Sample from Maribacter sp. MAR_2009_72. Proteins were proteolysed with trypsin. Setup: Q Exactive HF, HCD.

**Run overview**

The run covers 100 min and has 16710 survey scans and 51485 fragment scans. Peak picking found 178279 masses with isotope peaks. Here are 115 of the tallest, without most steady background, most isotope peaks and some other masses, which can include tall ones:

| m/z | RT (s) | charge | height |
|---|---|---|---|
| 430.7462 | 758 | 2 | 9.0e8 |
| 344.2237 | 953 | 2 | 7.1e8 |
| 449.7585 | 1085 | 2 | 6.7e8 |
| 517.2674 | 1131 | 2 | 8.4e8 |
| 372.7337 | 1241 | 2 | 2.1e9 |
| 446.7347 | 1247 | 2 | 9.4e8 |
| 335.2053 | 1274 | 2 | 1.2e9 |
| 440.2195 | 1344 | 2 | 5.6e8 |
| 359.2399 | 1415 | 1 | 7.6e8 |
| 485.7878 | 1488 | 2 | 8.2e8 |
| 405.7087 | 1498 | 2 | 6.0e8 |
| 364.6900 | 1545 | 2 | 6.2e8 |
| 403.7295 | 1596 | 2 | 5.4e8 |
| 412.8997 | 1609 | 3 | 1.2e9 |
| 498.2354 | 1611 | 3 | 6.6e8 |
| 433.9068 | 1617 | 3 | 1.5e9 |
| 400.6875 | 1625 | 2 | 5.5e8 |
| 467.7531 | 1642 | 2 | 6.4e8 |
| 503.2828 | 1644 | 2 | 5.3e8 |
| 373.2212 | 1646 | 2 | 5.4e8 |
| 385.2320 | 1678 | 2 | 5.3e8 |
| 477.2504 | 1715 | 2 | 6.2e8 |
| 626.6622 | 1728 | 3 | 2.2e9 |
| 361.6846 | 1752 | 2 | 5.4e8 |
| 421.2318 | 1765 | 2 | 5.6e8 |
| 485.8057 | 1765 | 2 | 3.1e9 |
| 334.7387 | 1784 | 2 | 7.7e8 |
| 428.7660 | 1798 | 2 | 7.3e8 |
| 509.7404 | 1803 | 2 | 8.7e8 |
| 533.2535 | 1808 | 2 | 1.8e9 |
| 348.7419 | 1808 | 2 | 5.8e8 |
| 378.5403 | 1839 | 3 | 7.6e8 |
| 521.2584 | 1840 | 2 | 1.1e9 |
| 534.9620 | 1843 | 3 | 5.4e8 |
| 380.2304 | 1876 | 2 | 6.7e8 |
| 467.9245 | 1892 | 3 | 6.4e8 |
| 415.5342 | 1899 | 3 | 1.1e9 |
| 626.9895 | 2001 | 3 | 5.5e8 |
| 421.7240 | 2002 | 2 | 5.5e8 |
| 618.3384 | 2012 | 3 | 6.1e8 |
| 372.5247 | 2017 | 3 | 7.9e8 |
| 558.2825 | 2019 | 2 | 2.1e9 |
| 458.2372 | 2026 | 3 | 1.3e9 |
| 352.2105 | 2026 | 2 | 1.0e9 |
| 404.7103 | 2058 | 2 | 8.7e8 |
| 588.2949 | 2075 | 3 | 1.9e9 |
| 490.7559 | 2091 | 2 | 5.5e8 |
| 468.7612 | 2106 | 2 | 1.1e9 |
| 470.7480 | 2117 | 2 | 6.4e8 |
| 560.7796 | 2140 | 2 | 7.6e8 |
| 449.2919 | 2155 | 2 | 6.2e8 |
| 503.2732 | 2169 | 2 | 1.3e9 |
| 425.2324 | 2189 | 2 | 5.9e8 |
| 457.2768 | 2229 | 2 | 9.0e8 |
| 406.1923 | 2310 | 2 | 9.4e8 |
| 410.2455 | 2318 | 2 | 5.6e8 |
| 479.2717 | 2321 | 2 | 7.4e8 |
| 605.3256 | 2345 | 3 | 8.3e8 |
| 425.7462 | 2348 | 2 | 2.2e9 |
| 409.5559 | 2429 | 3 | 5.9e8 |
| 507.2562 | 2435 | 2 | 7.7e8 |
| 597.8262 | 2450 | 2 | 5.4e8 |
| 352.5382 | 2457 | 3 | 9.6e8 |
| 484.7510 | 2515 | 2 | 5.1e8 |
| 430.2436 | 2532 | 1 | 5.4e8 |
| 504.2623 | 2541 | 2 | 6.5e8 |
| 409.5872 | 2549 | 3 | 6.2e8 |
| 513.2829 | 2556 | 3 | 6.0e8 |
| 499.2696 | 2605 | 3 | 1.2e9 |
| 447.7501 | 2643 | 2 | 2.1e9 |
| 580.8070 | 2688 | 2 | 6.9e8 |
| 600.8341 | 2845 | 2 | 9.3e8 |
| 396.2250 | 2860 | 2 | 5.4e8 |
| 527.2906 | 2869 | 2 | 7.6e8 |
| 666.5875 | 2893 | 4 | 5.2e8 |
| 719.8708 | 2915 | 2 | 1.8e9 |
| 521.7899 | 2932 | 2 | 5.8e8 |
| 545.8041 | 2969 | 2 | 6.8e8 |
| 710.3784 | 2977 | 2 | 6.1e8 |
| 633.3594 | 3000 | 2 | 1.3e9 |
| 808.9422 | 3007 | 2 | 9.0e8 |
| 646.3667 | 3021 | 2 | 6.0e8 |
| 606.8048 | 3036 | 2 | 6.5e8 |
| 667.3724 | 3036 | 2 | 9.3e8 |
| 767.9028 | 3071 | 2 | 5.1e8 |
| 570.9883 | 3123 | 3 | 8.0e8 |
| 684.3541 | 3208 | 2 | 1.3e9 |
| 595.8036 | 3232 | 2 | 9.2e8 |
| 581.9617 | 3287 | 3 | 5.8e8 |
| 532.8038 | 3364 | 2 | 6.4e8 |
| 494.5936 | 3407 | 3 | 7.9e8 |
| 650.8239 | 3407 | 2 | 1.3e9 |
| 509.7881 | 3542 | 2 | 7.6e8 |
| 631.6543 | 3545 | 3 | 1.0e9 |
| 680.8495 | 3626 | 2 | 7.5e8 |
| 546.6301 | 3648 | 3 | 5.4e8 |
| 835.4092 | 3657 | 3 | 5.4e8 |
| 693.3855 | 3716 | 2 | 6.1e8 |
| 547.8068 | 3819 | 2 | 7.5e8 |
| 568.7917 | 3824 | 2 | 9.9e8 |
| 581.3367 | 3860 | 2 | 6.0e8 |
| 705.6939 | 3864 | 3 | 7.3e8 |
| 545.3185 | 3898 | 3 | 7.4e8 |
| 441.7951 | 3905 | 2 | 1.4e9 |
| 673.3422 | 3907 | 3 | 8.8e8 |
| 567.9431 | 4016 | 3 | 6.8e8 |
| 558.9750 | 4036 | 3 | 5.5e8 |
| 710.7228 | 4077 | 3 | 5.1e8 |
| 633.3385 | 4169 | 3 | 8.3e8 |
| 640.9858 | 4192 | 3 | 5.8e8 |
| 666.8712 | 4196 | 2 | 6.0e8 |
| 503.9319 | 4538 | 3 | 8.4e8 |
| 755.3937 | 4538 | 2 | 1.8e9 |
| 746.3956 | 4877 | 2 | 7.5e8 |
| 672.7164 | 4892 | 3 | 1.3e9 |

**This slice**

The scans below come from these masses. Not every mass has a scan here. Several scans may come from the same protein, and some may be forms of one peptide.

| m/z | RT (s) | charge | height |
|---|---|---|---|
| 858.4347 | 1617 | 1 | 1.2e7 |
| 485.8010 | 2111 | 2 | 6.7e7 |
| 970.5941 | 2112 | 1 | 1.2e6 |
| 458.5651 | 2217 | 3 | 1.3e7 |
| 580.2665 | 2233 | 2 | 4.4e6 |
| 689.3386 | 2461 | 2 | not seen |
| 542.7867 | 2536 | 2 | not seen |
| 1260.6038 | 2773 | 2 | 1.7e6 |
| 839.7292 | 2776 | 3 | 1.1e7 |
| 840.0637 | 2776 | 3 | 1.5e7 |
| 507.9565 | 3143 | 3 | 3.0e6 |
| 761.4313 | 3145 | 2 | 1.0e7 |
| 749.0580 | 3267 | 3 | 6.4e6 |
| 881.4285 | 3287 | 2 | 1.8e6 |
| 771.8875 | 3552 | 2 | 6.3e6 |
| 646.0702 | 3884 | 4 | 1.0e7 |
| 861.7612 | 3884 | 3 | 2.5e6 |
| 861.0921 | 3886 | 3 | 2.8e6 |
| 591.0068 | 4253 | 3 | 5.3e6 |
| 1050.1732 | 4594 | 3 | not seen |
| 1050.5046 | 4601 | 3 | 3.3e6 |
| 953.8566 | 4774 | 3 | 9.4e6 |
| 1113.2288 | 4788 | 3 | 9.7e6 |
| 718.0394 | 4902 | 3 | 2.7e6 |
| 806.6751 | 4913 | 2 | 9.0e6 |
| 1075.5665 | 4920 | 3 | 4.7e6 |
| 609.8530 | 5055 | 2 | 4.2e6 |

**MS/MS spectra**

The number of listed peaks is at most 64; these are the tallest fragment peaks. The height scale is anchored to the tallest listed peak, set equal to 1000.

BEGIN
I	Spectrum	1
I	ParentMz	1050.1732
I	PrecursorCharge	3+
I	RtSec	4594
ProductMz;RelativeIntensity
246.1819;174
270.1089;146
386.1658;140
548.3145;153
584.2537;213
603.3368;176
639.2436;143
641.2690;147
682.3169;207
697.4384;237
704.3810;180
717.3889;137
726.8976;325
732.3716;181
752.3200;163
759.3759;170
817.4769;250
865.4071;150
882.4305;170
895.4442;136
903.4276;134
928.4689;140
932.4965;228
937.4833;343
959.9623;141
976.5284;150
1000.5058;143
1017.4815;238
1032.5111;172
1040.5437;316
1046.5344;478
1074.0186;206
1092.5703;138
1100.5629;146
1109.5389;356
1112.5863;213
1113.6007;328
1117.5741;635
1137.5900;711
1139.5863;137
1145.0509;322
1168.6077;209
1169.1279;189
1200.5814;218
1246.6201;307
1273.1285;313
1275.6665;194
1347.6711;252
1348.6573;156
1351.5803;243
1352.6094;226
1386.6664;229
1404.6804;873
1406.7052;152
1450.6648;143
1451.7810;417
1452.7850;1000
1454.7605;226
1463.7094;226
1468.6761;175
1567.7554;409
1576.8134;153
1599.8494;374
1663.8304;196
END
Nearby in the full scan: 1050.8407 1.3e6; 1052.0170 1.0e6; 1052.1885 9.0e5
Candidate sequences: {"ANGYSYILGGGDGGSVLYGTEANDLTDEIVK": "90%"}
Assigned peaks: {"246.1819": "y2+ +VK", "603.3368": "y5+ +DEI", "704.3810": "y6+ +T", "817.4769": "y7+ +L", "932.4965": "y8+ +D", "1046.5344": "y9+ +N", "1117.5741": "y10+ +A", "1246.6201": "y11+ +E", "1347.6711": "y12+ +T", "1404.6804": "y13+ +G", "1567.7554": "y14+ +Y", "882.4305": "b8+", "1468.6761": "b16+", "1100.5629": "y10-NH3+", "1386.6664": "y13-H2O+", "1663.8304": "y15-NH3+", "639.2436": "b6-NH3+", "752.3200": "b7-NH3+", "865.4071": "b8-NH3+", "1351.5803": "b15-H2O+", "1450.6648": "b16-H2O+"}

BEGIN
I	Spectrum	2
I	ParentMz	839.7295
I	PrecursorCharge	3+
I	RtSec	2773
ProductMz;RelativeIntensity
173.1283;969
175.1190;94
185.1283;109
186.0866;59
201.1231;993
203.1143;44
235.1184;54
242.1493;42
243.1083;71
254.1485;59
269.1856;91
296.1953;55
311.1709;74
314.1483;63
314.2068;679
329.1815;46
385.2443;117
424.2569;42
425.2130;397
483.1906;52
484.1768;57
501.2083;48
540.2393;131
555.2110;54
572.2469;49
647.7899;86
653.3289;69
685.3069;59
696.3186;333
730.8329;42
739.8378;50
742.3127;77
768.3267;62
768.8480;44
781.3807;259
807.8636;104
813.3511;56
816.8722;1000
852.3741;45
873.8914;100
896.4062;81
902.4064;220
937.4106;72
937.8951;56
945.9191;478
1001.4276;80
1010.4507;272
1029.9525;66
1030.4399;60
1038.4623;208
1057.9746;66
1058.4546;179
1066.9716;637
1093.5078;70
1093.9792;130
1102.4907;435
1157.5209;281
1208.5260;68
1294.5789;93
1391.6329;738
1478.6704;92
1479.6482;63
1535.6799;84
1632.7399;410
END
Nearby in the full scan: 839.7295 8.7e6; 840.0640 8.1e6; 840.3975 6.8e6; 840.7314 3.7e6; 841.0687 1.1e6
Candidate sequences: {"SILAGGQSGNPGSPHFNDQIDSYR": "99%"}
Assigned peaks: {"175.1190": "y1+ +R", "425.2130": "y3+ +SY", "540.2393": "y4+ +D", "653.3289": "y5+ +I", "781.3807": "y6+ +Q", "896.4062": "y7+ +D", "1010.4507": "y8+ +N", "1157.5209": "y9+ +F", "1294.5789": "y10+ +H", "647.7899": "y10++", "1391.6329": "y11+ +P", "696.3186": "y11++", "1478.6704": "y12+ +S", "739.8378": "y12++", "1535.6799": "y13+ +G", "1632.7399": "y14+ +P", "816.8722": "y14++", "873.8914": "y15++ +N", "902.4064": "y16++ +G", "945.9191": "y17++ +S", "1038.4623": "y19++ +GQ", "1066.9716": "y20++ +G", "1102.4907": "y21++ +A", "201.1231": "b2+ +SI", "314.2068": "b3+ +L", "385.2443": "b4+ +A", "730.8329": "y12-H2O++", "807.8636": "y14-H2O++", "937.4106": "y17-NH3++", "1001.4276": "y18-NH3++", "1029.9525": "y19-NH3++", "1057.9746": "y20-H2O++", "1058.4546": "y20-NH3++", "1093.9792": "y21-NH3++", "296.1953": "b3-H2O+", "424.2569": "b5-H2O+", "173.1283": "a2+", "185.1283": "int LA", "186.0866": "int GQ", "235.1184": "int PH", "242.1493": "int QI", "243.1083": "int GGQ"}

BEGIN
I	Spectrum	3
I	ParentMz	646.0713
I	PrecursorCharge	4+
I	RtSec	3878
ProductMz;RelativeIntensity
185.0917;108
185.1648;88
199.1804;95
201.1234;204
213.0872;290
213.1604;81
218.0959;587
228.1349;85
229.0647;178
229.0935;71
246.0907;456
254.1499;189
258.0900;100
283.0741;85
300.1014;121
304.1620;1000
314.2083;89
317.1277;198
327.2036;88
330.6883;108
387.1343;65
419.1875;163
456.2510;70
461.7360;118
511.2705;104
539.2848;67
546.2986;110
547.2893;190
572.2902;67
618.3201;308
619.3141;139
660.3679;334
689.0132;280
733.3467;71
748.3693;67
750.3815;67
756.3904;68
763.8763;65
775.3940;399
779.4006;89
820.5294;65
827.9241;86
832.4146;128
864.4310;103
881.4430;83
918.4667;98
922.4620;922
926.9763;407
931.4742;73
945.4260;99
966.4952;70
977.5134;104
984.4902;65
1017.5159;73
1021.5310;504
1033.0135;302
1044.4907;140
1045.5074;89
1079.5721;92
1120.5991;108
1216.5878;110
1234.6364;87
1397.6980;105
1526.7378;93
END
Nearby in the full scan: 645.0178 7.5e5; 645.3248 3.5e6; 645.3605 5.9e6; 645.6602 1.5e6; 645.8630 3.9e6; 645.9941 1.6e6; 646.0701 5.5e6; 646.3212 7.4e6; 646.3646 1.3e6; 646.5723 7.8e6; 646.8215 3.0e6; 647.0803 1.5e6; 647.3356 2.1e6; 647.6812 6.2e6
Candidate sequences: {"NMASLPDPTKEYNVVFDLKDER": "99%"}
Assigned peaks: {"304.1620": "y2+ +ER", "419.1875": "y3+ +D", "547.2893": "y4+ +K", "660.3679": "y5+ +L", "330.6883": "y5++", "775.3940": "y6+ +D", "922.4620": "y7+ +F", "461.7360": "y7++", "1021.5310": "y8+ +V", "511.2705": "y8++", "1120.5991": "y9+ +V", "1234.6364": "y10+ +N", "1397.6980": "y11+ +Y", "1526.7378": "y12+ +E", "763.8763": "y12++", "827.9241": "y13++ +K", "926.9763": "y15++ +PT", "618.3201": "y15+++", "984.4902": "y16++ +D", "1033.0135": "y17++ +P", "689.0132": "y17+++", "779.4006": "y20+++ +ASL", "246.0907": "b2+ +NM", "317.1277": "b3+ +A", "918.4667": "y15-NH3++", "229.0647": "b2-NH3+", "300.1014": "b3-NH3+", "387.1343": "b4-NH3+", "218.0959": "a2+", "185.0917": "int PD-CO", "201.1234": "int SL", "213.0872": "int PD", "327.2036": "int PTK", "539.2848": "int PDPTK", "733.3467": "int PTKEYN"}

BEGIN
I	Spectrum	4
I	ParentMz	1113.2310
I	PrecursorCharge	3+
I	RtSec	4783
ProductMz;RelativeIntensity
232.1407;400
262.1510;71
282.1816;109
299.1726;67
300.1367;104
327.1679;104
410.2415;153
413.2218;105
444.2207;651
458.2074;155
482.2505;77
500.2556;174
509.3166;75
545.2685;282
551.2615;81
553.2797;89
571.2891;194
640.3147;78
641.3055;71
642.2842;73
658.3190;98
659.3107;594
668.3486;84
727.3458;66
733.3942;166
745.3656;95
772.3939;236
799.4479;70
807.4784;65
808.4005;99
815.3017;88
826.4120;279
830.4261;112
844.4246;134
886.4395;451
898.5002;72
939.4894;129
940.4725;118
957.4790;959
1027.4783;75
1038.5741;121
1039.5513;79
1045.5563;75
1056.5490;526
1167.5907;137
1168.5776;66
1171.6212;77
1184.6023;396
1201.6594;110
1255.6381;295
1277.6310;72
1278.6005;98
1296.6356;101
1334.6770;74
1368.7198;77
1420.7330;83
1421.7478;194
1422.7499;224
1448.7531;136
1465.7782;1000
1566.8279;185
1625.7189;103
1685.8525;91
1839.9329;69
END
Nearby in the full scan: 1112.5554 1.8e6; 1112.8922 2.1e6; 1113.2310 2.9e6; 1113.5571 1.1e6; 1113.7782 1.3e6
Candidate sequences: {"ASPAMLSSVLVDYYGSQTPLAQVANINTPDGR as its M+2 isotope": "95%"}
Assigned peaks: {"232.1407": "y2+ +GR", "444.2207": "y4+ +PD", "545.2685": "y5+ +T", "659.3107": "y6+ +N", "772.3939": "y7+ +I", "886.4395": "y8+ +N", "957.4790": "y9+ +A", "1056.5490": "y10+ +V", "1184.6023": "y11+ +Q", "1255.6381": "y12+ +A", "1368.7198": "y13+ +L", "1465.7782": "y14+ +P", "733.3942": "y14++", "1566.8279": "y15+ +T", "327.1679": "b4+", "458.2074": "b5+ +M", "571.2891": "b6+ +L", "658.3190": "b7+ +S", "745.3656": "b8+ +S", "844.4246": "b9+ +V", "1334.6770": "b13+", "641.3055": "y6-H2O+", "642.2842": "y6-NH3+", "1167.5907": "y11-NH3+", "1448.7531": "y14-NH3+", "553.2797": "b6-H2O+", "640.3147": "b7-H2O+", "727.3458": "b8-H2O+", "826.4120": "b9-H2O+", "939.4894": "b10-H2O+", "1038.5741": "b11-H2O+", "299.1726": "a4+", "282.1816": "int PLA", "300.1367": "int PAM", "410.2415": "int PLAQ", "413.2218": "int PAML", "500.2556": "int PAMLS"}

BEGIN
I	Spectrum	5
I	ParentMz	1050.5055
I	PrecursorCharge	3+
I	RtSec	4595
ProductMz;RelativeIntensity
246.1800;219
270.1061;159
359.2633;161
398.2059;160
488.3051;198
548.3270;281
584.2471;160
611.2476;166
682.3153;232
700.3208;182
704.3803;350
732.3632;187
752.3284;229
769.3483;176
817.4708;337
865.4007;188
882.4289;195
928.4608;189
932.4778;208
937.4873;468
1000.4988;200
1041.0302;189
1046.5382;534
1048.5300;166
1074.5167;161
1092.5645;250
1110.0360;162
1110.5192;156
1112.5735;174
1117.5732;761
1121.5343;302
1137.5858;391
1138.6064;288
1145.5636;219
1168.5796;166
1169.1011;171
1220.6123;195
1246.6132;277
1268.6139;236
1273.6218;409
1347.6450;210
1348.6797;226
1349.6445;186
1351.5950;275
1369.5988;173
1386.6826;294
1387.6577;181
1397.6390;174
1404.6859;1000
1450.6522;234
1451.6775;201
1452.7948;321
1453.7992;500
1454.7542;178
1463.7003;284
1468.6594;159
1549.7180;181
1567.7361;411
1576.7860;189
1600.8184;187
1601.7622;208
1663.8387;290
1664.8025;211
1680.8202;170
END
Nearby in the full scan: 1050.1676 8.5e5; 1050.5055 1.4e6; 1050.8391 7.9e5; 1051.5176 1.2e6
Candidate sequences: {"ANGYSYILGGGDGGSVLYGTEANDLTDEIVK as its M+1 isotope": "99%"}
Assigned peaks: {"246.1800": "y2+ +VK", "359.2633": "y3+ +I", "488.3051": "y4+ +E", "704.3803": "y6+ +TD", "817.4708": "y7+ +L", "932.4778": "y8+ +D", "1046.5382": "y9+ +N", "1117.5732": "y10+ +A", "1246.6132": "y11+ +E", "1347.6450": "y12+ +T", "1404.6859": "y13+ +G", "1567.7361": "y14+ +Y", "1680.8202": "y15+ +L", "769.3483": "b7+", "882.4289": "b8+ +L", "1369.5988": "b15+", "1468.6594": "b16+ +V", "1386.6826": "y13-H2O+", "1387.6577": "y13-NH3+", "1549.7180": "y14-H2O+", "752.3284": "b7-NH3+", "865.4007": "b8-NH3+", "1351.5950": "b15-H2O+", "1450.6522": "b16-H2O+"}

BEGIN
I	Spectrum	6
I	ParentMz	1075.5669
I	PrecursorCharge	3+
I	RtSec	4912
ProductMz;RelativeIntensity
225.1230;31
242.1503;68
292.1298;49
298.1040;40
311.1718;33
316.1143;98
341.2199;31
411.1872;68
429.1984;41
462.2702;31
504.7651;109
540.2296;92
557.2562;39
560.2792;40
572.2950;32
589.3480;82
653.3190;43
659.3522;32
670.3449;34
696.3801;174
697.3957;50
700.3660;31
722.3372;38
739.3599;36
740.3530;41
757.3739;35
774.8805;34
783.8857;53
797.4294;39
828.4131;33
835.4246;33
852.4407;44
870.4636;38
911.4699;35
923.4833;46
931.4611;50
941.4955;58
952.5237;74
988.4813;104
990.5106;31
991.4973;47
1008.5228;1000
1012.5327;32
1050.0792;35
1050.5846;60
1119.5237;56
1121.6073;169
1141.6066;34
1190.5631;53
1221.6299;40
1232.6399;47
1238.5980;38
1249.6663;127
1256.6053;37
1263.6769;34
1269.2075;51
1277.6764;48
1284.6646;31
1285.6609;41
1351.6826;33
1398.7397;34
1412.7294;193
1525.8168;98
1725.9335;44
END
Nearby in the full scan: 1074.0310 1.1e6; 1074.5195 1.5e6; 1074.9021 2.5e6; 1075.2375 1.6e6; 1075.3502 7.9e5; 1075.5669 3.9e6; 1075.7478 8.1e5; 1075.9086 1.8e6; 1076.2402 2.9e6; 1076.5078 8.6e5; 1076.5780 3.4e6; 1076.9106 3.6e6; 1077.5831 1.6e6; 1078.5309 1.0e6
Candidate sequences: {"QLGEELSLAADELQSLLYQIPNTPHTSVR as its M+2 isotope": "95%"}
Assigned peaks: {"462.2702": "y4+", "696.3801": "y6+ +PH", "797.4294": "y7+ +T", "911.4699": "y8+ +N", "1008.5228": "y9+ +P", "504.7651": "y9++", "1121.6073": "y10+ +I", "1249.6663": "y11+ +Q", "1412.7294": "y12+ +Y", "1525.8168": "y13+ +L", "1725.9335": "y15+ +SL", "242.1503": "b2+ +QL", "557.2562": "b5+ +GEE", "670.3449": "b6+ +L", "757.3739": "b7+ +S", "870.4636": "b8+ +L", "941.4955": "b9+ +A", "1012.5327": "b10+ +A", "1256.6053": "b12+ +DE", "990.5106": "y9-H2O+", "991.4973": "y9-NH3+", "1232.6399": "y11-NH3+", "225.1230": "b2-NH3+", "411.1872": "b4-NH3+", "540.2296": "b5-NH3+", "653.3190": "b6-NH3+", "739.3599": "b7-H2O+", "740.3530": "b7-NH3+", "852.4407": "b8-H2O+", "923.4833": "b9-H2O+", "1238.5980": "b12-H2O+", "1351.6826": "b13-H2O+", "292.1298": "int YQ", "298.1040": "int GEE-H2O", "316.1143": "int GEE", "429.1984": "int LGEE"}

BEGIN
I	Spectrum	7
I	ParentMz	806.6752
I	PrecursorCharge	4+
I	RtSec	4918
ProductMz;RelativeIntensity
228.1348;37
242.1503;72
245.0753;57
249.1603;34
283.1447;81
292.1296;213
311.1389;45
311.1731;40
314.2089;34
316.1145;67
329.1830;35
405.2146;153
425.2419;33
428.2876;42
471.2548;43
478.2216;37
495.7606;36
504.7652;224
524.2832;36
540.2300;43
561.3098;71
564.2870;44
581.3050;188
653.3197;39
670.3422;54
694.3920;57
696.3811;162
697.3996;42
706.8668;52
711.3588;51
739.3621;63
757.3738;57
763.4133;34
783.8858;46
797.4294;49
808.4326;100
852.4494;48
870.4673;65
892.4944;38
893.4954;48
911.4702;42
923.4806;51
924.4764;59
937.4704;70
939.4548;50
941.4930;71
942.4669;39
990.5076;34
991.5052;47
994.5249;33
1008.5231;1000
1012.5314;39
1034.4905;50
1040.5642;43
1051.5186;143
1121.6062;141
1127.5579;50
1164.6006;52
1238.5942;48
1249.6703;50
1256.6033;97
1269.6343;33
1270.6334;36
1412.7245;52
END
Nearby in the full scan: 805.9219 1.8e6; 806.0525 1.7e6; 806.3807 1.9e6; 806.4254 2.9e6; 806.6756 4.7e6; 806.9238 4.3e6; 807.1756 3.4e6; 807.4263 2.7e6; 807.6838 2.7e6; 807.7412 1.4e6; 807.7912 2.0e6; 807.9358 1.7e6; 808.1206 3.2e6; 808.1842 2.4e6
Candidate sequences: {"QLGEELSLAADELQSLLYQIPNTPHTSVR as its M+1 isotope": "98%"}
Assigned peaks: {"696.3811": "y6+", "797.4294": "y7+ +T", "911.4702": "y8+ +N", "1008.5231": "y9+ +P", "504.7652": "y9++", "1121.6062": "y10+ +I", "561.3098": "y10++", "1249.6703": "y11+ +Q", "1412.7245": "y12+ +Y", "706.8668": "y12++", "763.4133": "y13++ +L", "994.5249": "y27+++", "242.1503": "b2+ +QL", "670.3422": "b6+", "757.3738": "b7+ +S", "870.4673": "b8+ +L", "941.4930": "b9+ +A", "1012.5314": "b10+ +A", "1127.5579": "b11+ +D", "1256.6033": "b12+ +E", "990.5076": "y9-H2O+", "991.5052": "y9-NH3+", "495.7606": "y9-H2O++", "540.2300": "b5-NH3+", "653.3197": "b6-NH3+", "739.3621": "b7-H2O+", "852.4494": "b8-H2O+", "923.4806": "b9-H2O+", "924.4764": "b9-NH3+", "1238.5942": "b12-H2O+", "245.0753": "int DE", "292.1296": "int YQ", "311.1731": "int LQS-H2O", "314.2089": "int LSL", "316.1145": "int GEE", "329.1830": "int LQS", "405.2146": "int LYQ"}

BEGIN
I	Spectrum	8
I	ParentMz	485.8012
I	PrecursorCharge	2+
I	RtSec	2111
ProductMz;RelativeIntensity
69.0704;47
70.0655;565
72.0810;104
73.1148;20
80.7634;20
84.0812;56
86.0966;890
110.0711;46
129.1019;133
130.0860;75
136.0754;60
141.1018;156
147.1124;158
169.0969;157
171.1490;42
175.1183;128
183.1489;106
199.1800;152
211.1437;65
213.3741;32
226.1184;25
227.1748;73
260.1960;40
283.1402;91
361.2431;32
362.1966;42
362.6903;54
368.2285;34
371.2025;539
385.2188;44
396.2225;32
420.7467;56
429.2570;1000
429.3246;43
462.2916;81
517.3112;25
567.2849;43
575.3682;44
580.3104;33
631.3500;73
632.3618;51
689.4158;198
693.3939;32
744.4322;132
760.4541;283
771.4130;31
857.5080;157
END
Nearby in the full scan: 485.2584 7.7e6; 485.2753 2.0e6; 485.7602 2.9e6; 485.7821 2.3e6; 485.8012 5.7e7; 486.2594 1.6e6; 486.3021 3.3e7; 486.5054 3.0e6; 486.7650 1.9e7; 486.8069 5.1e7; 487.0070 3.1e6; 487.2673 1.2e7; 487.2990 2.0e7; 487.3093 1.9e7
Candidate sequences: {"IPANITTLK": "99%"}
Assigned peaks: {"147.1124": "y1+ +K", "260.1960": "y2+ +L", "361.2431": "y3+ +T", "462.2916": "y4+ +T", "689.4158": "y6+ +NI", "760.4541": "y7+ +A", "857.5080": "y8+ +P", "429.2570": "y8++", "211.1437": "b2+ +IP", "396.2225": "b4+ +AN", "129.1019": "y1-H2O+", "130.0860": "y1-NH3+", "420.7467": "y8-NH3++", "693.3939": "b7-H2O+", "183.1489": "a2+", "368.2285": "a4+", "141.1018": "int PA-CO", "169.0969": "int PA", "283.1402": "int PAN", "70.0655": "immonium P", "84.0812": "immonium K-NH3", "86.0966": "immonium L/I"}

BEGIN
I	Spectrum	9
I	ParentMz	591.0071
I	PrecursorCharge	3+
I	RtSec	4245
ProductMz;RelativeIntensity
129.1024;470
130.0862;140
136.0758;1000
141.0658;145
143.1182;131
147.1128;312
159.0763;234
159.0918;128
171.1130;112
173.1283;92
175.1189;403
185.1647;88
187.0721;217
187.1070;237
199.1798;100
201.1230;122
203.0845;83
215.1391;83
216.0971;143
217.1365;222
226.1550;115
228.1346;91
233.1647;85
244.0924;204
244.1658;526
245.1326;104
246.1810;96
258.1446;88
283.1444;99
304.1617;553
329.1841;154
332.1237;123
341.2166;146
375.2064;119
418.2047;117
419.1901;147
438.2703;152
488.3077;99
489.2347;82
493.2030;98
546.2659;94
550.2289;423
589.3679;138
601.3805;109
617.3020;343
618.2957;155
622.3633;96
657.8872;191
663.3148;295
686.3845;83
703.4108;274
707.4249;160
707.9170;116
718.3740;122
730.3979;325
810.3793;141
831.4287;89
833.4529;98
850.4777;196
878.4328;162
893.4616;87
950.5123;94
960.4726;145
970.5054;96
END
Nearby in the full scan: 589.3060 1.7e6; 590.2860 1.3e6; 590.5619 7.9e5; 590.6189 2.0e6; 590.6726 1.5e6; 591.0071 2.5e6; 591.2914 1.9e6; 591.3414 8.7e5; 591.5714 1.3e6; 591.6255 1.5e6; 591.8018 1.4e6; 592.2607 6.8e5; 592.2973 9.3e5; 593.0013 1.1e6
Candidate sequences: {"GEGLVASLDDIKNIVVK as its M+1 isotope": "99%"}
Assigned peaks: {"147.1128": "y1+ +K", "246.1810": "y2+ +V", "173.1283": "y3++ +V", "622.3633": "y11++", "657.8872": "y12++ +A", "707.4249": "y13++ +V", "187.0721": "b2+ +GE", "244.0924": "b3+ +G", "129.1024": "y1-H2O+", "130.0862": "y1-NH3+", "159.0763": "a2+", "216.0971": "a3+"}

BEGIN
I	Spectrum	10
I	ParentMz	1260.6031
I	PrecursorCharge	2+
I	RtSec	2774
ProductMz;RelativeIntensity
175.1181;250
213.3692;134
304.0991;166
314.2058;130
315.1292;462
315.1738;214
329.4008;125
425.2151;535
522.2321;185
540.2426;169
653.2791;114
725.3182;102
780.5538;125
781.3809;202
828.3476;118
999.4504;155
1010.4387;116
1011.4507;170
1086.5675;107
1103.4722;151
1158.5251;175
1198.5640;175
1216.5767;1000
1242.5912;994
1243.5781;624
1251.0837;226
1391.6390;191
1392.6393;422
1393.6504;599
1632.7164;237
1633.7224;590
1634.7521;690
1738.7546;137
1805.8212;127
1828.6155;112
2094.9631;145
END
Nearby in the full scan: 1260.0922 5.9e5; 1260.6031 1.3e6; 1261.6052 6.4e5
Candidate sequences: {"SILAGGQSGNPGSPHFNDQIDSYR as its M+3 isotope": "85%", "another sequence or form": "15%"}
Assigned peaks: {"175.1181": "y1+ +R", "425.2151": "y3+ +SY", "540.2426": "y4+ +D", "781.3809": "y6+ +QI", "1010.4387": "y8+ +ND", "1391.6390": "y11+ +PHF", "1632.7164": "y14+ +PGS", "314.2058": "b3+ +SIL", "522.2321": "y4-H2O+", "1011.4507": "y8+ isotope", "1392.6393": "y11+ isotope", "1393.6504": "y11+ 2nd isotope", "1633.7224": "y14+ isotope"}

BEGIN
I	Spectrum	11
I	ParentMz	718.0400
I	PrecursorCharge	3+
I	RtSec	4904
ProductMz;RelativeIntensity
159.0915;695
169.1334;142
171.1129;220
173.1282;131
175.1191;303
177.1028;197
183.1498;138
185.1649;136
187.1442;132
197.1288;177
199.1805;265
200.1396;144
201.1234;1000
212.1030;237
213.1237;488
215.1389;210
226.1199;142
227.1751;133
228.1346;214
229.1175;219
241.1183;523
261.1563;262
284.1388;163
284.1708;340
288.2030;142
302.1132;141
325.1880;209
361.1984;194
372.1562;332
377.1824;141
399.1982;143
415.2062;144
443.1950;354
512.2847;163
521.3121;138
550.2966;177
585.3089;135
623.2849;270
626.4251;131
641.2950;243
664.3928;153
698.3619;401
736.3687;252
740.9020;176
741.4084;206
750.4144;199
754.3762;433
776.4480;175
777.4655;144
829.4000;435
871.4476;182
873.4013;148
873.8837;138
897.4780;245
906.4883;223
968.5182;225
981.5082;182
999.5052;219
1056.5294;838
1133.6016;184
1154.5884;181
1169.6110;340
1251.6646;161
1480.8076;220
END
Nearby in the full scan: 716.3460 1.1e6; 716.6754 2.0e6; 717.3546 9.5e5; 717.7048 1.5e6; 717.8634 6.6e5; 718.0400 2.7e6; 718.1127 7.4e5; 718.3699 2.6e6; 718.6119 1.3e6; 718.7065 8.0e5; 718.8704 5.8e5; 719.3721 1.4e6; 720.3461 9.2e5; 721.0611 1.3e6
Candidate sequences: {"DIPEM[+15.9949]GPILLGGLMWLDHK as its M+1 isotope": "99%"}
Assigned peaks: {"284.1708": "y2+ +HK", "399.1982": "y3+ +D", "512.2847": "y4+ +L", "698.3619": "y5+ +W", "829.4000": "y6+ +M", "415.2062": "y6++", "999.5052": "y8+ +GL", "1056.5294": "y9+ +G", "1169.6110": "y10+ +L", "585.3089": "y10++", "229.1175": "b2+ +DI", "201.1234": "a2+", "228.1346": "int LGG", "641.2950": "int PEM[+15.9949]GPI", "159.0915": "immonium W"}

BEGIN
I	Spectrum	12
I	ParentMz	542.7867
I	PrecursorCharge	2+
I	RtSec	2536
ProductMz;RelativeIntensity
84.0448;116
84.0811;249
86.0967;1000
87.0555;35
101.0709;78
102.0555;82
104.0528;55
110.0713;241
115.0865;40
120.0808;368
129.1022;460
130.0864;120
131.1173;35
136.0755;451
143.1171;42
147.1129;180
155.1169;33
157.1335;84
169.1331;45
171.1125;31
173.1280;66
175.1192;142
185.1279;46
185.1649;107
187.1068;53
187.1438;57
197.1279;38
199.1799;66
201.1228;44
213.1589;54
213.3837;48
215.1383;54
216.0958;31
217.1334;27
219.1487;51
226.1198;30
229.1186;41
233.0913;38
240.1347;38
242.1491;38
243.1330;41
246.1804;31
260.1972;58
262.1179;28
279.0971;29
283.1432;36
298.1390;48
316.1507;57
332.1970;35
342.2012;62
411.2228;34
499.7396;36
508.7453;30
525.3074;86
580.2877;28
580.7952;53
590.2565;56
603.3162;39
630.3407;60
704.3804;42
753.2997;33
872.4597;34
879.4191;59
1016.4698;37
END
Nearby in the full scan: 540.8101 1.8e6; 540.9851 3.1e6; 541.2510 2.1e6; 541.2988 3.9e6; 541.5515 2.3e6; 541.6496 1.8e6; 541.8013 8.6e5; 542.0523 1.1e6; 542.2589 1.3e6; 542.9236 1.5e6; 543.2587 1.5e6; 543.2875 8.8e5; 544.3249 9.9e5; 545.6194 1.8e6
Candidate sequences: no confident match

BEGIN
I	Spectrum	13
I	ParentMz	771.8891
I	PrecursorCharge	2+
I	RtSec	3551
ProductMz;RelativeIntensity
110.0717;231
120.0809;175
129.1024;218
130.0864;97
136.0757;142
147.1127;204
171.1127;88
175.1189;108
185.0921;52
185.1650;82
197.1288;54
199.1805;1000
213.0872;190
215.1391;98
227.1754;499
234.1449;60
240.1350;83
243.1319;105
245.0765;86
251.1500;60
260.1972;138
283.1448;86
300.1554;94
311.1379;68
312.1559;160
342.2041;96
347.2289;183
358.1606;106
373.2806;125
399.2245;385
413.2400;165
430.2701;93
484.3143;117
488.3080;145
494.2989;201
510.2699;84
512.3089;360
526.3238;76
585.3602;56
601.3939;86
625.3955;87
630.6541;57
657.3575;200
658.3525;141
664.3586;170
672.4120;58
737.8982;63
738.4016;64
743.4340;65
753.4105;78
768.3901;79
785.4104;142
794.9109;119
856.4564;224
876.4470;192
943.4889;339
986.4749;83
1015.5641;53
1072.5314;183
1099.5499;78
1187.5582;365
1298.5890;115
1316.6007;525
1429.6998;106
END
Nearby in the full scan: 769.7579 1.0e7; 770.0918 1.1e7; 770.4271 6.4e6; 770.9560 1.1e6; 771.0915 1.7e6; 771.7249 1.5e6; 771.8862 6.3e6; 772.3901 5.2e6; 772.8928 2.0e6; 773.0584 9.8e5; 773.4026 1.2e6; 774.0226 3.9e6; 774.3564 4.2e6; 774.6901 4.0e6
Candidate sequences: {"ILEDESAQYFSLK": "99%"}
Assigned peaks: {"147.1127": "y1+ +K", "260.1972": "y2+ +L", "347.2289": "y3+ +S", "494.2989": "y4+ +F", "657.3575": "y5+ +Y", "856.4564": "y7+ +AQ", "943.4889": "y8+ +S", "1072.5314": "y9+ +E", "1187.5582": "y10+ +D", "1316.6007": "y11+ +E", "227.1754": "b2+ +IL", "129.1024": "y1-H2O+", "130.0864": "y1-NH3+", "768.3901": "y6-NH3+", "1298.5890": "y11-H2O+", "199.1805": "a2+", "215.1391": "int LE-CO", "243.1319": "int LE", "245.0765": "int ED", "283.1448": "int YF-CO", "311.1379": "int YF", "358.1606": "int LED", "120.0809": "immonium F", "136.0757": "immonium Y"}

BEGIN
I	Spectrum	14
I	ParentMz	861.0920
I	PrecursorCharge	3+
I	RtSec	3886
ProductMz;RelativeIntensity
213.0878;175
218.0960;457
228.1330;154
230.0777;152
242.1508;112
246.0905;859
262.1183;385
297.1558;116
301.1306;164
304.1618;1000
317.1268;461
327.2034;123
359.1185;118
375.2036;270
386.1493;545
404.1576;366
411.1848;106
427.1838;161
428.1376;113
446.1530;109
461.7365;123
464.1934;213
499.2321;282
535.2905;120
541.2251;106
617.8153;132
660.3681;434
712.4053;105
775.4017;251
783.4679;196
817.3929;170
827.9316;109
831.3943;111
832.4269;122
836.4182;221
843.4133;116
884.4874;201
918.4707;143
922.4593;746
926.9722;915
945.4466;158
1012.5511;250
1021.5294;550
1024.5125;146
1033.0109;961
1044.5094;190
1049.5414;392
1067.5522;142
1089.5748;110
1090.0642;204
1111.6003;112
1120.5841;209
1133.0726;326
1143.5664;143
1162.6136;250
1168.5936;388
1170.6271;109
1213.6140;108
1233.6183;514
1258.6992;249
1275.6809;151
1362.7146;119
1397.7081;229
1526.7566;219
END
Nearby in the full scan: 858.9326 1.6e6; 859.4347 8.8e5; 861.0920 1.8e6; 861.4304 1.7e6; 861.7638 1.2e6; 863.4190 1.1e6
Same neutral mass as scan 3, at another charge and at about the same time. The peaks in common include scan 3's y7++, y8+, y9+, y11+, y12+, y13++, y15++ and y17++.
Candidate sequences: {"NMASLPDPTKEYNVVFDLKDER": "99%"}
Assigned peaks: {"304.1618": "y2+ +ER", "660.3681": "y5+ +LKD", "775.4017": "y6+ +D", "922.4593": "y7+ +F", "461.7365": "y7++", "1021.5294": "y8+ +V", "1120.5841": "y9+ +V", "617.8153": "y10++ +N", "1397.7081": "y11+ +Y", "1526.7566": "y12+ +E", "827.9316": "y13++ +K", "926.9722": "y15++ +PT", "1033.0109": "y17++ +PD", "1089.5748": "y18++ +L", "1133.0726": "y19++ +S", "1168.5936": "y20++ +A", "246.0905": "b2+ +NM", "317.1268": "b3+ +A", "404.1576": "b4+ +S", "918.4707": "y15-NH3++", "1024.5125": "y17-NH3++", "386.1493": "b4-H2O+", "499.2321": "b5-H2O+", "218.0960": "a2+", "213.0878": "int PD", "327.2034": "int PTK", "411.1848": "int PDPT"}
Further peaks fit a co-eluting peptide: NDESLINVDSVSIMGK (2+), giving b2+ 230.0777, b3+ 359.1185, b4+ 446.1530, y5+ 535.2905, y8+ 836.4182, y11+ 1162.6136

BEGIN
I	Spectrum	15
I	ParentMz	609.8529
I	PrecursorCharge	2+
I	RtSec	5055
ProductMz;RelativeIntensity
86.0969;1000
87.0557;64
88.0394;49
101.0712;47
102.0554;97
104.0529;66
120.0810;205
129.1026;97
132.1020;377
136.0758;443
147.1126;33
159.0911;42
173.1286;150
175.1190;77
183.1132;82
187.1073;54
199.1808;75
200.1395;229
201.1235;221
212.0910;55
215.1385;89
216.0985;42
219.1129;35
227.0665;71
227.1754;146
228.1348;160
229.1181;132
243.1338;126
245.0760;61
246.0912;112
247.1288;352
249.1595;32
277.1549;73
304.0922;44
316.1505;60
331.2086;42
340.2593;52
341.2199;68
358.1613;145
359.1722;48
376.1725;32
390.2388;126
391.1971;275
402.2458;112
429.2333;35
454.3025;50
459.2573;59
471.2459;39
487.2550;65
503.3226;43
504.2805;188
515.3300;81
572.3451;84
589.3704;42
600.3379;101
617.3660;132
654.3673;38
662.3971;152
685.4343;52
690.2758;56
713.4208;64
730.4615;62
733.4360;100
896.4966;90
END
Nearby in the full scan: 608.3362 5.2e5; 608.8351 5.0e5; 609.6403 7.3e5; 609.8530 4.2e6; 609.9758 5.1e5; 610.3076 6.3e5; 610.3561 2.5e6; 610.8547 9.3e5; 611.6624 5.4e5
Candidate sequences: {"NLYLLLLEDL": "99%"}
Assigned peaks: {"132.1020": "y1+ +L", "247.1288": "y2+ +D", "376.1725": "y3+ +E", "228.1348": "b2+ +NL", "391.1971": "b3+ +Y", "504.2805": "b4+ +L", "617.3660": "b5+ +L", "229.1181": "y2-H2O+", "358.1613": "y3-H2O+", "471.2459": "y4-H2O+", "487.2550": "b4-NH3+", "600.3379": "b5-NH3+", "713.4208": "b6-NH3+", "87.0557": "a1+", "200.1395": "a2+", "589.3704": "a5+", "199.1808": "int LL-CO", "215.1385": "int LE-CO", "227.0665": "int ED-H2O", "227.1754": "int LL", "243.1338": "int LE", "245.0760": "int ED", "249.1595": "int LY-CO", "277.1549": "int LY", "340.2593": "int LLL", "390.2388": "int LYL", "503.3226": "int LYLL", "86.0969": "immonium L/I", "88.0394": "immonium D", "102.0554": "immonium E", "136.0758": "immonium Y"}
Further peaks fit a co-eluting peptide: MNIDTDLQYAFLAGVR (3+), giving y1+ 175.1190, b2+ 246.0912, y3+ 331.2086, b3+ 359.1722, y4+ 402.2458, y5+ 515.3300, y6+ 662.3971, b6+ 690.2758, y7+ 733.4360, y8+ 896.4966

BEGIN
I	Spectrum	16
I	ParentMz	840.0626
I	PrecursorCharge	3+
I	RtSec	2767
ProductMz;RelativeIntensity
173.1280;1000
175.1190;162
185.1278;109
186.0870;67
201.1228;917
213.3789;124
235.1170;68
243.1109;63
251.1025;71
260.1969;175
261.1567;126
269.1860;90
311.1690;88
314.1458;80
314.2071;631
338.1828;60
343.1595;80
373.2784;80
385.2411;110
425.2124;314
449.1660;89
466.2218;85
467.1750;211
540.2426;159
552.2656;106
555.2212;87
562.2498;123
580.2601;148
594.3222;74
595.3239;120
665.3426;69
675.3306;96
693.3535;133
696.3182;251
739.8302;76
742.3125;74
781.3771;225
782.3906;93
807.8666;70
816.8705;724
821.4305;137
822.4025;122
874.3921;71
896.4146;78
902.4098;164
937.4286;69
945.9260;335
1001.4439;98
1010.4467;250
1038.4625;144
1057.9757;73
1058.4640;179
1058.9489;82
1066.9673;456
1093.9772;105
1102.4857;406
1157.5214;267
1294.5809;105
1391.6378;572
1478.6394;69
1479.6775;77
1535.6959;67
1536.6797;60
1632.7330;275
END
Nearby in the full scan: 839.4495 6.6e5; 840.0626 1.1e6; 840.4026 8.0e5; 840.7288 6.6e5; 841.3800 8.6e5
Candidate sequences: {"SILAGGQSGNPGSPHFNDQIDSYR as its M+1 isotope": "99%"}
Assigned peaks: {"175.1190": "y1+ +R", "338.1828": "y2+ +Y", "425.2124": "y3+ +S", "540.2426": "y4+ +D", "781.3771": "y6+ +QI", "896.4146": "y7+ +D", "1010.4467": "y8+ +N", "1157.5214": "y9+ +F", "1294.5809": "y10+ +H", "1391.6378": "y11+ +P", "696.3182": "y11++", "1478.6394": "y12+ +S", "739.8302": "y12++", "1535.6959": "y13+ +G", "1632.7330": "y14+ +P", "816.8705": "y14++", "902.4098": "y16++ +GN", "945.9260": "y17++ +S", "1038.4625": "y19++ +GQ", "1066.9673": "y20++ +G", "1102.4857": "y21++ +A", "201.1228": "b2+ +SI", "314.2071": "b3+ +L", "385.2411": "b4+ +A", "807.8666": "y14-H2O++", "1001.4439": "y18-NH3++", "1057.9757": "y20-H2O++", "1058.4640": "y20-NH3++", "1093.9772": "y21-NH3++", "173.1280": "a2+", "185.1278": "int LA", "186.0870": "int GQ", "235.1170": "int PH", "251.1025": "int SY", "314.1458": "int AGGQ"}

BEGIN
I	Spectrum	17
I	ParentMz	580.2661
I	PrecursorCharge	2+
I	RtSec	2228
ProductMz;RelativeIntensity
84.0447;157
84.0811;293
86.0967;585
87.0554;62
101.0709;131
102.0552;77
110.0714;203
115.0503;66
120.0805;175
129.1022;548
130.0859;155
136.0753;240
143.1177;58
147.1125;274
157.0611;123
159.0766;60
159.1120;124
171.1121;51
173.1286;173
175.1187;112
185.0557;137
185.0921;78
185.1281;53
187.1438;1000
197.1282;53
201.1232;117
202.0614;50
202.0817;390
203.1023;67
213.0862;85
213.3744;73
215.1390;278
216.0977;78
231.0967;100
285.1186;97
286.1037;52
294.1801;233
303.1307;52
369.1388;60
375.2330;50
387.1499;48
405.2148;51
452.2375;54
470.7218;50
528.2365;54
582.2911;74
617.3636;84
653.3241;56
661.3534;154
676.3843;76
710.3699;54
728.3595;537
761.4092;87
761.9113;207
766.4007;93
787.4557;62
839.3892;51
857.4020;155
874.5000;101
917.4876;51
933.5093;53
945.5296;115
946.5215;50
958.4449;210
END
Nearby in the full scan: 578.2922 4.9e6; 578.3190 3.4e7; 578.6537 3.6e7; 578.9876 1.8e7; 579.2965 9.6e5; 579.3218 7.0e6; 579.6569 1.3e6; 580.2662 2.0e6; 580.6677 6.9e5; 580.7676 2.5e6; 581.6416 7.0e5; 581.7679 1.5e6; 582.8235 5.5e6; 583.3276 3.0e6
Candidate sequences: {"SNTEFGTEFK": "99%"}
Assigned peaks: {"147.1125": "y1+ +K", "294.1801": "y2+ +F", "728.3595": "y6+", "857.4020": "y7+ +E", "958.4449": "y8+ +T", "202.0817": "b2+ +SN", "303.1307": "b3+ +T", "129.1022": "y1-H2O+", "130.0859": "y1-NH3+", "405.2148": "y3-H2O+", "839.3892": "y7-H2O+", "470.7218": "y8-H2O++", "528.2365": "y9-NH3++", "185.0557": "b2-NH3+", "285.1186": "b3-H2O+", "286.1037": "b3-NH3+", "84.0447": "immonium E-H2O", "84.0811": "immonium K-NH3", "87.0554": "immonium N", "102.0552": "immonium E", "120.0805": "immonium F"}

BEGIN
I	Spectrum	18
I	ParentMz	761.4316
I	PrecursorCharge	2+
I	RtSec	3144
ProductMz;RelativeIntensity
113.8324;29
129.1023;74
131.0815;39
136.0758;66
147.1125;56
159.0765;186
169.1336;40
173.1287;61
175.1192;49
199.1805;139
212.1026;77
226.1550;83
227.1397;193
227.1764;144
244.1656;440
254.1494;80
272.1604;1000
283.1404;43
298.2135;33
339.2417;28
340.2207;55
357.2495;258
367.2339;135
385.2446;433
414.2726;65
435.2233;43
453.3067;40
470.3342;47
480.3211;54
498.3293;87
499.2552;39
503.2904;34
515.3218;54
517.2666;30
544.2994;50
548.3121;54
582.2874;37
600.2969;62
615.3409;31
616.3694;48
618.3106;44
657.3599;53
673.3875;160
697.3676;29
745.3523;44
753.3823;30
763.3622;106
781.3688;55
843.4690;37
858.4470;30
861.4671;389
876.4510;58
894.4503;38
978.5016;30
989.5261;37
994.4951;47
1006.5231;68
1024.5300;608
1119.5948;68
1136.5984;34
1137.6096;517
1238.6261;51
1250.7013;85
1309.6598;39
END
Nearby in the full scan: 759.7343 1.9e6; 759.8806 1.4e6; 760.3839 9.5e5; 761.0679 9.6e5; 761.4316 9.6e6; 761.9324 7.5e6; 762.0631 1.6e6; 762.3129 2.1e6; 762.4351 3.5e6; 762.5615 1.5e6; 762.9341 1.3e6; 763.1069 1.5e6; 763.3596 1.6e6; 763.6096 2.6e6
Candidate sequences: {"SALILYTSGTTGLPK": "99%"}
Assigned peaks: {"147.1125": "y1+ +K", "244.1656": "y2+ +P", "357.2495": "y3+ +L", "414.2726": "y4+ +G", "515.3218": "y5+ +T", "616.3694": "y6+ +T", "673.3875": "y7+ +G", "861.4671": "y9+ +TS", "1024.5300": "y10+ +Y", "1137.6096": "y11+ +L", "1250.7013": "y12+ +I", "159.0765": "b2+ +SA", "272.1604": "b3+ +L", "385.2446": "b4+ +I", "498.3293": "b5+ +L", "129.1023": "y1-H2O+", "226.1550": "y2-H2O+", "227.1397": "y2-NH3+", "339.2417": "y3-H2O+", "340.2207": "y3-NH3+", "1006.5231": "y10-H2O+", "1119.5948": "y11-H2O+", "254.1494": "b3-H2O+", "367.2339": "b4-H2O+", "480.3211": "b5-H2O+", "989.5261": "b10-H2O+", "131.0815": "a2+", "470.3342": "a5+", "199.1805": "int LI-CO", "227.1764": "int LI", "298.2135": "int ALI", "136.0758": "immonium Y"}

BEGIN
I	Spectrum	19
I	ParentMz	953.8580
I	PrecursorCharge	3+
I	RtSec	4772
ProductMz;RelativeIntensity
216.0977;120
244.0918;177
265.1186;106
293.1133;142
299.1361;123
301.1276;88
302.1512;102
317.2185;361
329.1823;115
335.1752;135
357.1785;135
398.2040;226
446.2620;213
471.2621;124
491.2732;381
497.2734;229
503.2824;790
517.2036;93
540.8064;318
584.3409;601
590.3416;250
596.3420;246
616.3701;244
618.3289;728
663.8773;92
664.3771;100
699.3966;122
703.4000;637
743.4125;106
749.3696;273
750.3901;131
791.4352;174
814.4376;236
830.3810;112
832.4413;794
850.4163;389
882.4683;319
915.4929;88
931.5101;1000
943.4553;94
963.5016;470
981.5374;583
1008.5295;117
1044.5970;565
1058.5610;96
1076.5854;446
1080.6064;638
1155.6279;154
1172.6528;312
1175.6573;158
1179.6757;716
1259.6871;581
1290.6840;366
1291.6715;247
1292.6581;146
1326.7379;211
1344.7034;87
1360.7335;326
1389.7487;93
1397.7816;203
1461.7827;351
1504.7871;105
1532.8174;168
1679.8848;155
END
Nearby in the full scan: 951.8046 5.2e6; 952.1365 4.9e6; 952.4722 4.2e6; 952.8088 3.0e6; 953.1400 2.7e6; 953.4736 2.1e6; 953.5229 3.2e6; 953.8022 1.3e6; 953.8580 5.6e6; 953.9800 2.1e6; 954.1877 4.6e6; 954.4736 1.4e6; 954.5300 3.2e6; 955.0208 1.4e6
Candidate sequences: {"KVNELPSNVVVFATTSQLVESIGEGLK as its M+1 isotope": "99%"}
Assigned peaks: {"317.2185": "y3+ +GLK", "446.2620": "y4+ +E", "503.2824": "y5+ +G", "616.3701": "y6+ +I", "703.4000": "y7+ +S", "832.4413": "y8+ +E", "931.5101": "y9+ +V", "1044.5970": "y10+ +L", "1172.6528": "y11+ +Q", "1259.6871": "y12+ +S", "1360.7335": "y13+ +T", "1461.7827": "y14+ +T", "1532.8174": "y15+ +A", "1679.8848": "y16+ +F", "471.2621": "b4+", "584.3409": "b5+ +L", "882.4683": "b8+ +PSN", "981.5374": "b9+ +V", "491.2732": "b9++", "1080.6064": "b10+ +V", "540.8064": "b10++", "1179.6757": "b11+ +V", "590.3416": "b11++", "1326.7379": "b12+ +F", "663.8773": "b12++", "1397.7816": "b13+ +A", "699.3966": "b13++", "814.4376": "y8-H2O+", "1155.6279": "y11-NH3+", "791.4352": "b15-H2O++", "1291.6715": "b25-NH3++", "216.0977": "int SQ", "244.0918": "int NE", "299.1361": "int PSN", "329.1823": "int SQL", "357.1785": "int NEL", "398.2040": "int PSNV", "497.2734": "int PSNVV", "596.3420": "int PSNVVV", "664.3771": "b12++ isotope"}

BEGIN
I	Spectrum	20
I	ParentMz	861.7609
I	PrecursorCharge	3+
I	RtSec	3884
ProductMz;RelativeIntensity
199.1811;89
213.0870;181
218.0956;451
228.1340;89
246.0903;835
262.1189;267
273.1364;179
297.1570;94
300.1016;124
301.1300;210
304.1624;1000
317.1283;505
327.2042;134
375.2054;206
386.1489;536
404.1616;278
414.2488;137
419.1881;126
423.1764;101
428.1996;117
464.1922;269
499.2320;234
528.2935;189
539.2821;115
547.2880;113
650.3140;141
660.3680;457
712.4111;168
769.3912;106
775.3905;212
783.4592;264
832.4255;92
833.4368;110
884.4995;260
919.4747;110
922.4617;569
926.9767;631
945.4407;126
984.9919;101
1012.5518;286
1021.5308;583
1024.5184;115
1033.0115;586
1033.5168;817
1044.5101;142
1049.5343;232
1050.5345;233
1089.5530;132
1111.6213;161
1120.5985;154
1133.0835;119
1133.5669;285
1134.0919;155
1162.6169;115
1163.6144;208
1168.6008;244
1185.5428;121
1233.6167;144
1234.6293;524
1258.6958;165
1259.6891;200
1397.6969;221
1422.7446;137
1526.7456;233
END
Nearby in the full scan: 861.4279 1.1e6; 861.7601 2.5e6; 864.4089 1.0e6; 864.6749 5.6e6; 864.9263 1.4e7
Candidate sequences: {"NMASLPDPTKEYNVVFDLKDER as its M+2 isotope": "99%"}
Assigned peaks: {"304.1624": "y2+ +ER", "419.1881": "y3+ +D", "547.2880": "y4+ +K", "660.3680": "y5+ +L", "775.3905": "y6+ +D", "922.4617": "y7+ +F", "1021.5308": "y8+ +V", "1120.5985": "y9+ +V", "1234.6293": "y10+ +N", "1397.6969": "y11+ +Y", "1526.7456": "y12+ +E", "926.9767": "y15++ +PTK", "1033.0115": "y17++ +PD", "1089.5530": "y18++ +L", "1133.0835": "y19++ +S", "1168.6008": "y20++ +A", "246.0903": "b2+ +NM", "317.1283": "b3+ +A", "404.1616": "b4+ +S", "1024.5184": "y17-NH3++", "300.1016": "b3-NH3+", "386.1489": "b4-H2O+", "499.2320": "b5-H2O+", "218.0956": "a2+", "213.0870": "int PD", "327.2042": "int PTK", "539.2821": "int PDPTK", "1033.5168": "y17++ isotope"}

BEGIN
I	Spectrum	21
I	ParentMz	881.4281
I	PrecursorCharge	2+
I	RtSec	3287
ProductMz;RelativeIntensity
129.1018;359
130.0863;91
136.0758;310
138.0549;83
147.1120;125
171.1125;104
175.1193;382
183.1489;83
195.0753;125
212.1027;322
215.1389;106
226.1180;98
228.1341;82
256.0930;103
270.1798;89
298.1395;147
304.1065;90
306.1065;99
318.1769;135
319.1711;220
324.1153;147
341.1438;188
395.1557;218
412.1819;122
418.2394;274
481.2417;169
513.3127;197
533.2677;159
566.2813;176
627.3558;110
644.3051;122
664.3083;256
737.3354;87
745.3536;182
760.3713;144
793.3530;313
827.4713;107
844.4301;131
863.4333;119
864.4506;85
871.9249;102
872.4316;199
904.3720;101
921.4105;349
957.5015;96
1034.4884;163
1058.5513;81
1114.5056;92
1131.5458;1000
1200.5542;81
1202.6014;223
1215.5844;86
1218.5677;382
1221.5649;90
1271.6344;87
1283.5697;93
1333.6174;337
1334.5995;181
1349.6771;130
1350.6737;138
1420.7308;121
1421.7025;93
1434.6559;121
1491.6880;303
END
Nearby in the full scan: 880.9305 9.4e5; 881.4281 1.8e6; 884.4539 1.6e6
Candidate sequences: {"NPEAFGSTIVTYYGNK as its M+1 isotope": "99%"}
Assigned peaks: {"147.1120": "y1+ +K", "318.1769": "y3+ +GN", "481.2417": "y4+ +Y", "644.3051": "y5+ +Y", "745.3536": "y6+ +T", "844.4301": "y7+ +V", "957.5015": "y8+ +I", "1058.5513": "y9+ +T", "1202.6014": "y11+ +GS", "1349.6771": "y12+ +F", "1420.7308": "y13+ +A", "212.1027": "b2+ +NP", "341.1438": "b3+ +E", "412.1819": "b4+ +A", "129.1018": "y1-H2O+", "130.0863": "y1-NH3+", "195.0753": "b2-NH3+", "324.1153": "b3-NH3+", "395.1557": "b4-NH3+", "871.9249": "p-H2O++", "298.1395": "int PEA", "136.0758": "immonium Y", "872.4316": "p-H2O++ isotope", "1350.6737": "y12+ isotope"}

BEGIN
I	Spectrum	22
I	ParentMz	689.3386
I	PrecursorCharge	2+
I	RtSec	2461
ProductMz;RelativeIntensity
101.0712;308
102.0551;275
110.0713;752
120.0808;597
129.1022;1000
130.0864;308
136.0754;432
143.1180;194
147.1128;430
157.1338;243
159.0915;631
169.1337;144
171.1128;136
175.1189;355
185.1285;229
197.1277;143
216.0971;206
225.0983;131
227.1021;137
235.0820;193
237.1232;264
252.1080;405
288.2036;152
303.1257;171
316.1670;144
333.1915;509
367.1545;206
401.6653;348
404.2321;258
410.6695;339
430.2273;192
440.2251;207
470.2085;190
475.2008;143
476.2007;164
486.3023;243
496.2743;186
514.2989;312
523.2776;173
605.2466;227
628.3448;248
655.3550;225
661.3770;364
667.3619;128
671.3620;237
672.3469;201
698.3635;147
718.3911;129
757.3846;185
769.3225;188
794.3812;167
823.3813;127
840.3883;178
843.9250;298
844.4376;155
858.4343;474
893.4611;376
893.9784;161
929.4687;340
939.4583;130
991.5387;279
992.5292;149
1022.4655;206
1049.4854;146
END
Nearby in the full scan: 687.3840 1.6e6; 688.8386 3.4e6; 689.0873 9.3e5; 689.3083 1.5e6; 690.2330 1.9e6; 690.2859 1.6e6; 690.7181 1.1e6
Candidate sequences: none found

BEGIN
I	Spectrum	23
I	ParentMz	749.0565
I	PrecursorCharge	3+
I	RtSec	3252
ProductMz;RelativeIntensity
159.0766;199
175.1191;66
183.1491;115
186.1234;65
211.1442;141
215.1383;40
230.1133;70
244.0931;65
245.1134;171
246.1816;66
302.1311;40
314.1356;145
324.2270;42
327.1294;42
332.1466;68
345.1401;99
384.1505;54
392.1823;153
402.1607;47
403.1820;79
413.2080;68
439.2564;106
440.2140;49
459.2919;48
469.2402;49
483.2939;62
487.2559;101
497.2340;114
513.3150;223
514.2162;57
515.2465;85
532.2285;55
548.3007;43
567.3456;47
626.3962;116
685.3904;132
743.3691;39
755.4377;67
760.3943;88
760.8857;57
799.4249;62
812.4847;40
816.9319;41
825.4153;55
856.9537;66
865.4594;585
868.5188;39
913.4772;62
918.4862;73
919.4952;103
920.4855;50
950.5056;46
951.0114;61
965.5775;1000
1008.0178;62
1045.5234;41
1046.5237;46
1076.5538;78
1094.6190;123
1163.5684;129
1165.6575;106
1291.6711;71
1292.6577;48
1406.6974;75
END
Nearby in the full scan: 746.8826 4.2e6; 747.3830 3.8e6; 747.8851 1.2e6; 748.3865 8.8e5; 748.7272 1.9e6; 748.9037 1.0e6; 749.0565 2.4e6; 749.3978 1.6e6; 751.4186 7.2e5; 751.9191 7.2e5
Candidate sequences: {"TGADGLPLLDKSYNNPENVVK as its M+1 isotope": "99%"}
Assigned peaks: {"246.1816": "y2+ +VK", "459.2919": "y4+ +NV", "685.3904": "y6+ +PE", "799.4249": "y7+ +N", "913.4772": "y8+ +N", "1076.5538": "y9+ +Y", "1163.5684": "y10+ +S", "1291.6711": "y11+ +K", "1406.6974": "y12+ +D", "760.3943": "y13++ +L", "816.9319": "y14++ +L", "865.4594": "y15++ +P", "950.5056": "y17++ +GL", "1008.0178": "y18++ +D", "159.0766": "b2+ +TG", "230.1133": "b3+ +A", "345.1401": "b4+ +D", "402.1607": "b5+ +G", "515.2465": "b6+ +L", "856.9537": "y15-NH3++", "327.1294": "b4-H2O+", "384.1505": "b5-H2O+", "497.2340": "b6-H2O+", "244.0931": "int GAD", "324.2270": "int LPL", "439.2564": "int PLLD", "440.2140": "int PENV", "567.3456": "int PLLDK", "951.0114": "y17++ isotope"}

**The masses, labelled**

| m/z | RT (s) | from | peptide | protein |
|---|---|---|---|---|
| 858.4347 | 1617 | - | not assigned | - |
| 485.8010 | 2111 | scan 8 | IPANITTLK | Uncharacterized ACR, YkgG family COG1556 (A0ABY0U270) |
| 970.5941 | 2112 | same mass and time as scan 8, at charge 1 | IPANITTLK | Uncharacterized ACR, YkgG family COG1556 (A0ABY0U270) |
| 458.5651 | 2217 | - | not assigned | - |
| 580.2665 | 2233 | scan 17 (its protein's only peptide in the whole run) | SNTEFGTEFK | Gluconate 2-dehydrogenase subunit 3 (A0A1H4U392) (rests on one peptide) |
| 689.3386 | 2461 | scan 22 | not assigned | - |
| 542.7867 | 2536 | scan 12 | not assigned | - |
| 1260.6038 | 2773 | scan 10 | SILAGGQSGNPGSPHFNDQIDSYR as its M+3 isotope | - |
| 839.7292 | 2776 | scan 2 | SILAGGQSGNPGSPHFNDQIDSYR | - |
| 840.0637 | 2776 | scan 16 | SILAGGQSGNPGSPHFNDQIDSYR as its M+1 isotope | - |
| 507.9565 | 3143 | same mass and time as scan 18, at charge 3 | SALILYTSGTTGLPK | - |
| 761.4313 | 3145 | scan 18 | SALILYTSGTTGLPK | - |
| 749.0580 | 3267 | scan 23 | TGADGLPLLDKSYNNPENVVK as its M+1 isotope | - |
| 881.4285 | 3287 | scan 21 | NPEAFGSTIVTYYGNK as its M+1 isotope | - |
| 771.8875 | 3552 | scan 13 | ILEDESAQYFSLK | - |
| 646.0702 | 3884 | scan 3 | NMASLPDPTKEYNVVFDLKDER | - |
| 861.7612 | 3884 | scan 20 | NMASLPDPTKEYNVVFDLKDER as its M+2 isotope | - |
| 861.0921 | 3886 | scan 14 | NMASLPDPTKEYNVVFDLKDER | - |
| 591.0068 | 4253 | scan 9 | GEGLVASLDDIKNIVVK as its M+1 isotope | - |
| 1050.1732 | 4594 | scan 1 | ANGYSYILGGGDGGSVLYGTEANDLTDEIVK | - |
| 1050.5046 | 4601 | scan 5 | ANGYSYILGGGDGGSVLYGTEANDLTDEIVK as its M+1 isotope | - |
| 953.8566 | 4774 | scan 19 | KVNELPSNVVVFATTSQLVESIGEGLK as its M+1 isotope | Uncharacterized ACR, YkgG family COG1556 (A0ABY0U270) |
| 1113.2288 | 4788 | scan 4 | ASPAMLSSVLVDYYGSQTPLAQVANINTPDGR as its M+2 isotope | - |
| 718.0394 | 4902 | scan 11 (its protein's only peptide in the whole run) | DIPEM[+15.9949]GPILLGGLMWLDHK as its M+1 isotope | Gluconate 2-dehydrogenase subunit 3 (A0A1H4U392) (rests on one peptide) |
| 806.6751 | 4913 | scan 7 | QLGEELSLAADELQSLLYQIPNTPHTSVR as its M+1 isotope | - |
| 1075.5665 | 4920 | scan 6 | QLGEELSLAADELQSLLYQIPNTPHTSVR as its M+2 isotope | - |
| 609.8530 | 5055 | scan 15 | NLYLLLLEDL | Uncharacterized ACR, YkgG family COG1556 (A0ABY0U270) |

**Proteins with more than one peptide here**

- Scans 8, 15 and 19: 3 peptides of Uncharacterized ACR, YkgG family COG1556 (SAMN05192545_0461, A0ABY0U270, Maribacter dokdonensis). These scans cover residues 129-155, 165-173 and 194-203 of its 203 residues.
- Scans 11 and 17: 2 peptides of Gluconate 2-dehydrogenase subunit 3 (SAMN05192540_3665, A0A1H4U392, Maribacter dokdonensis). These scans cover residues 105-133 of its 240 residues.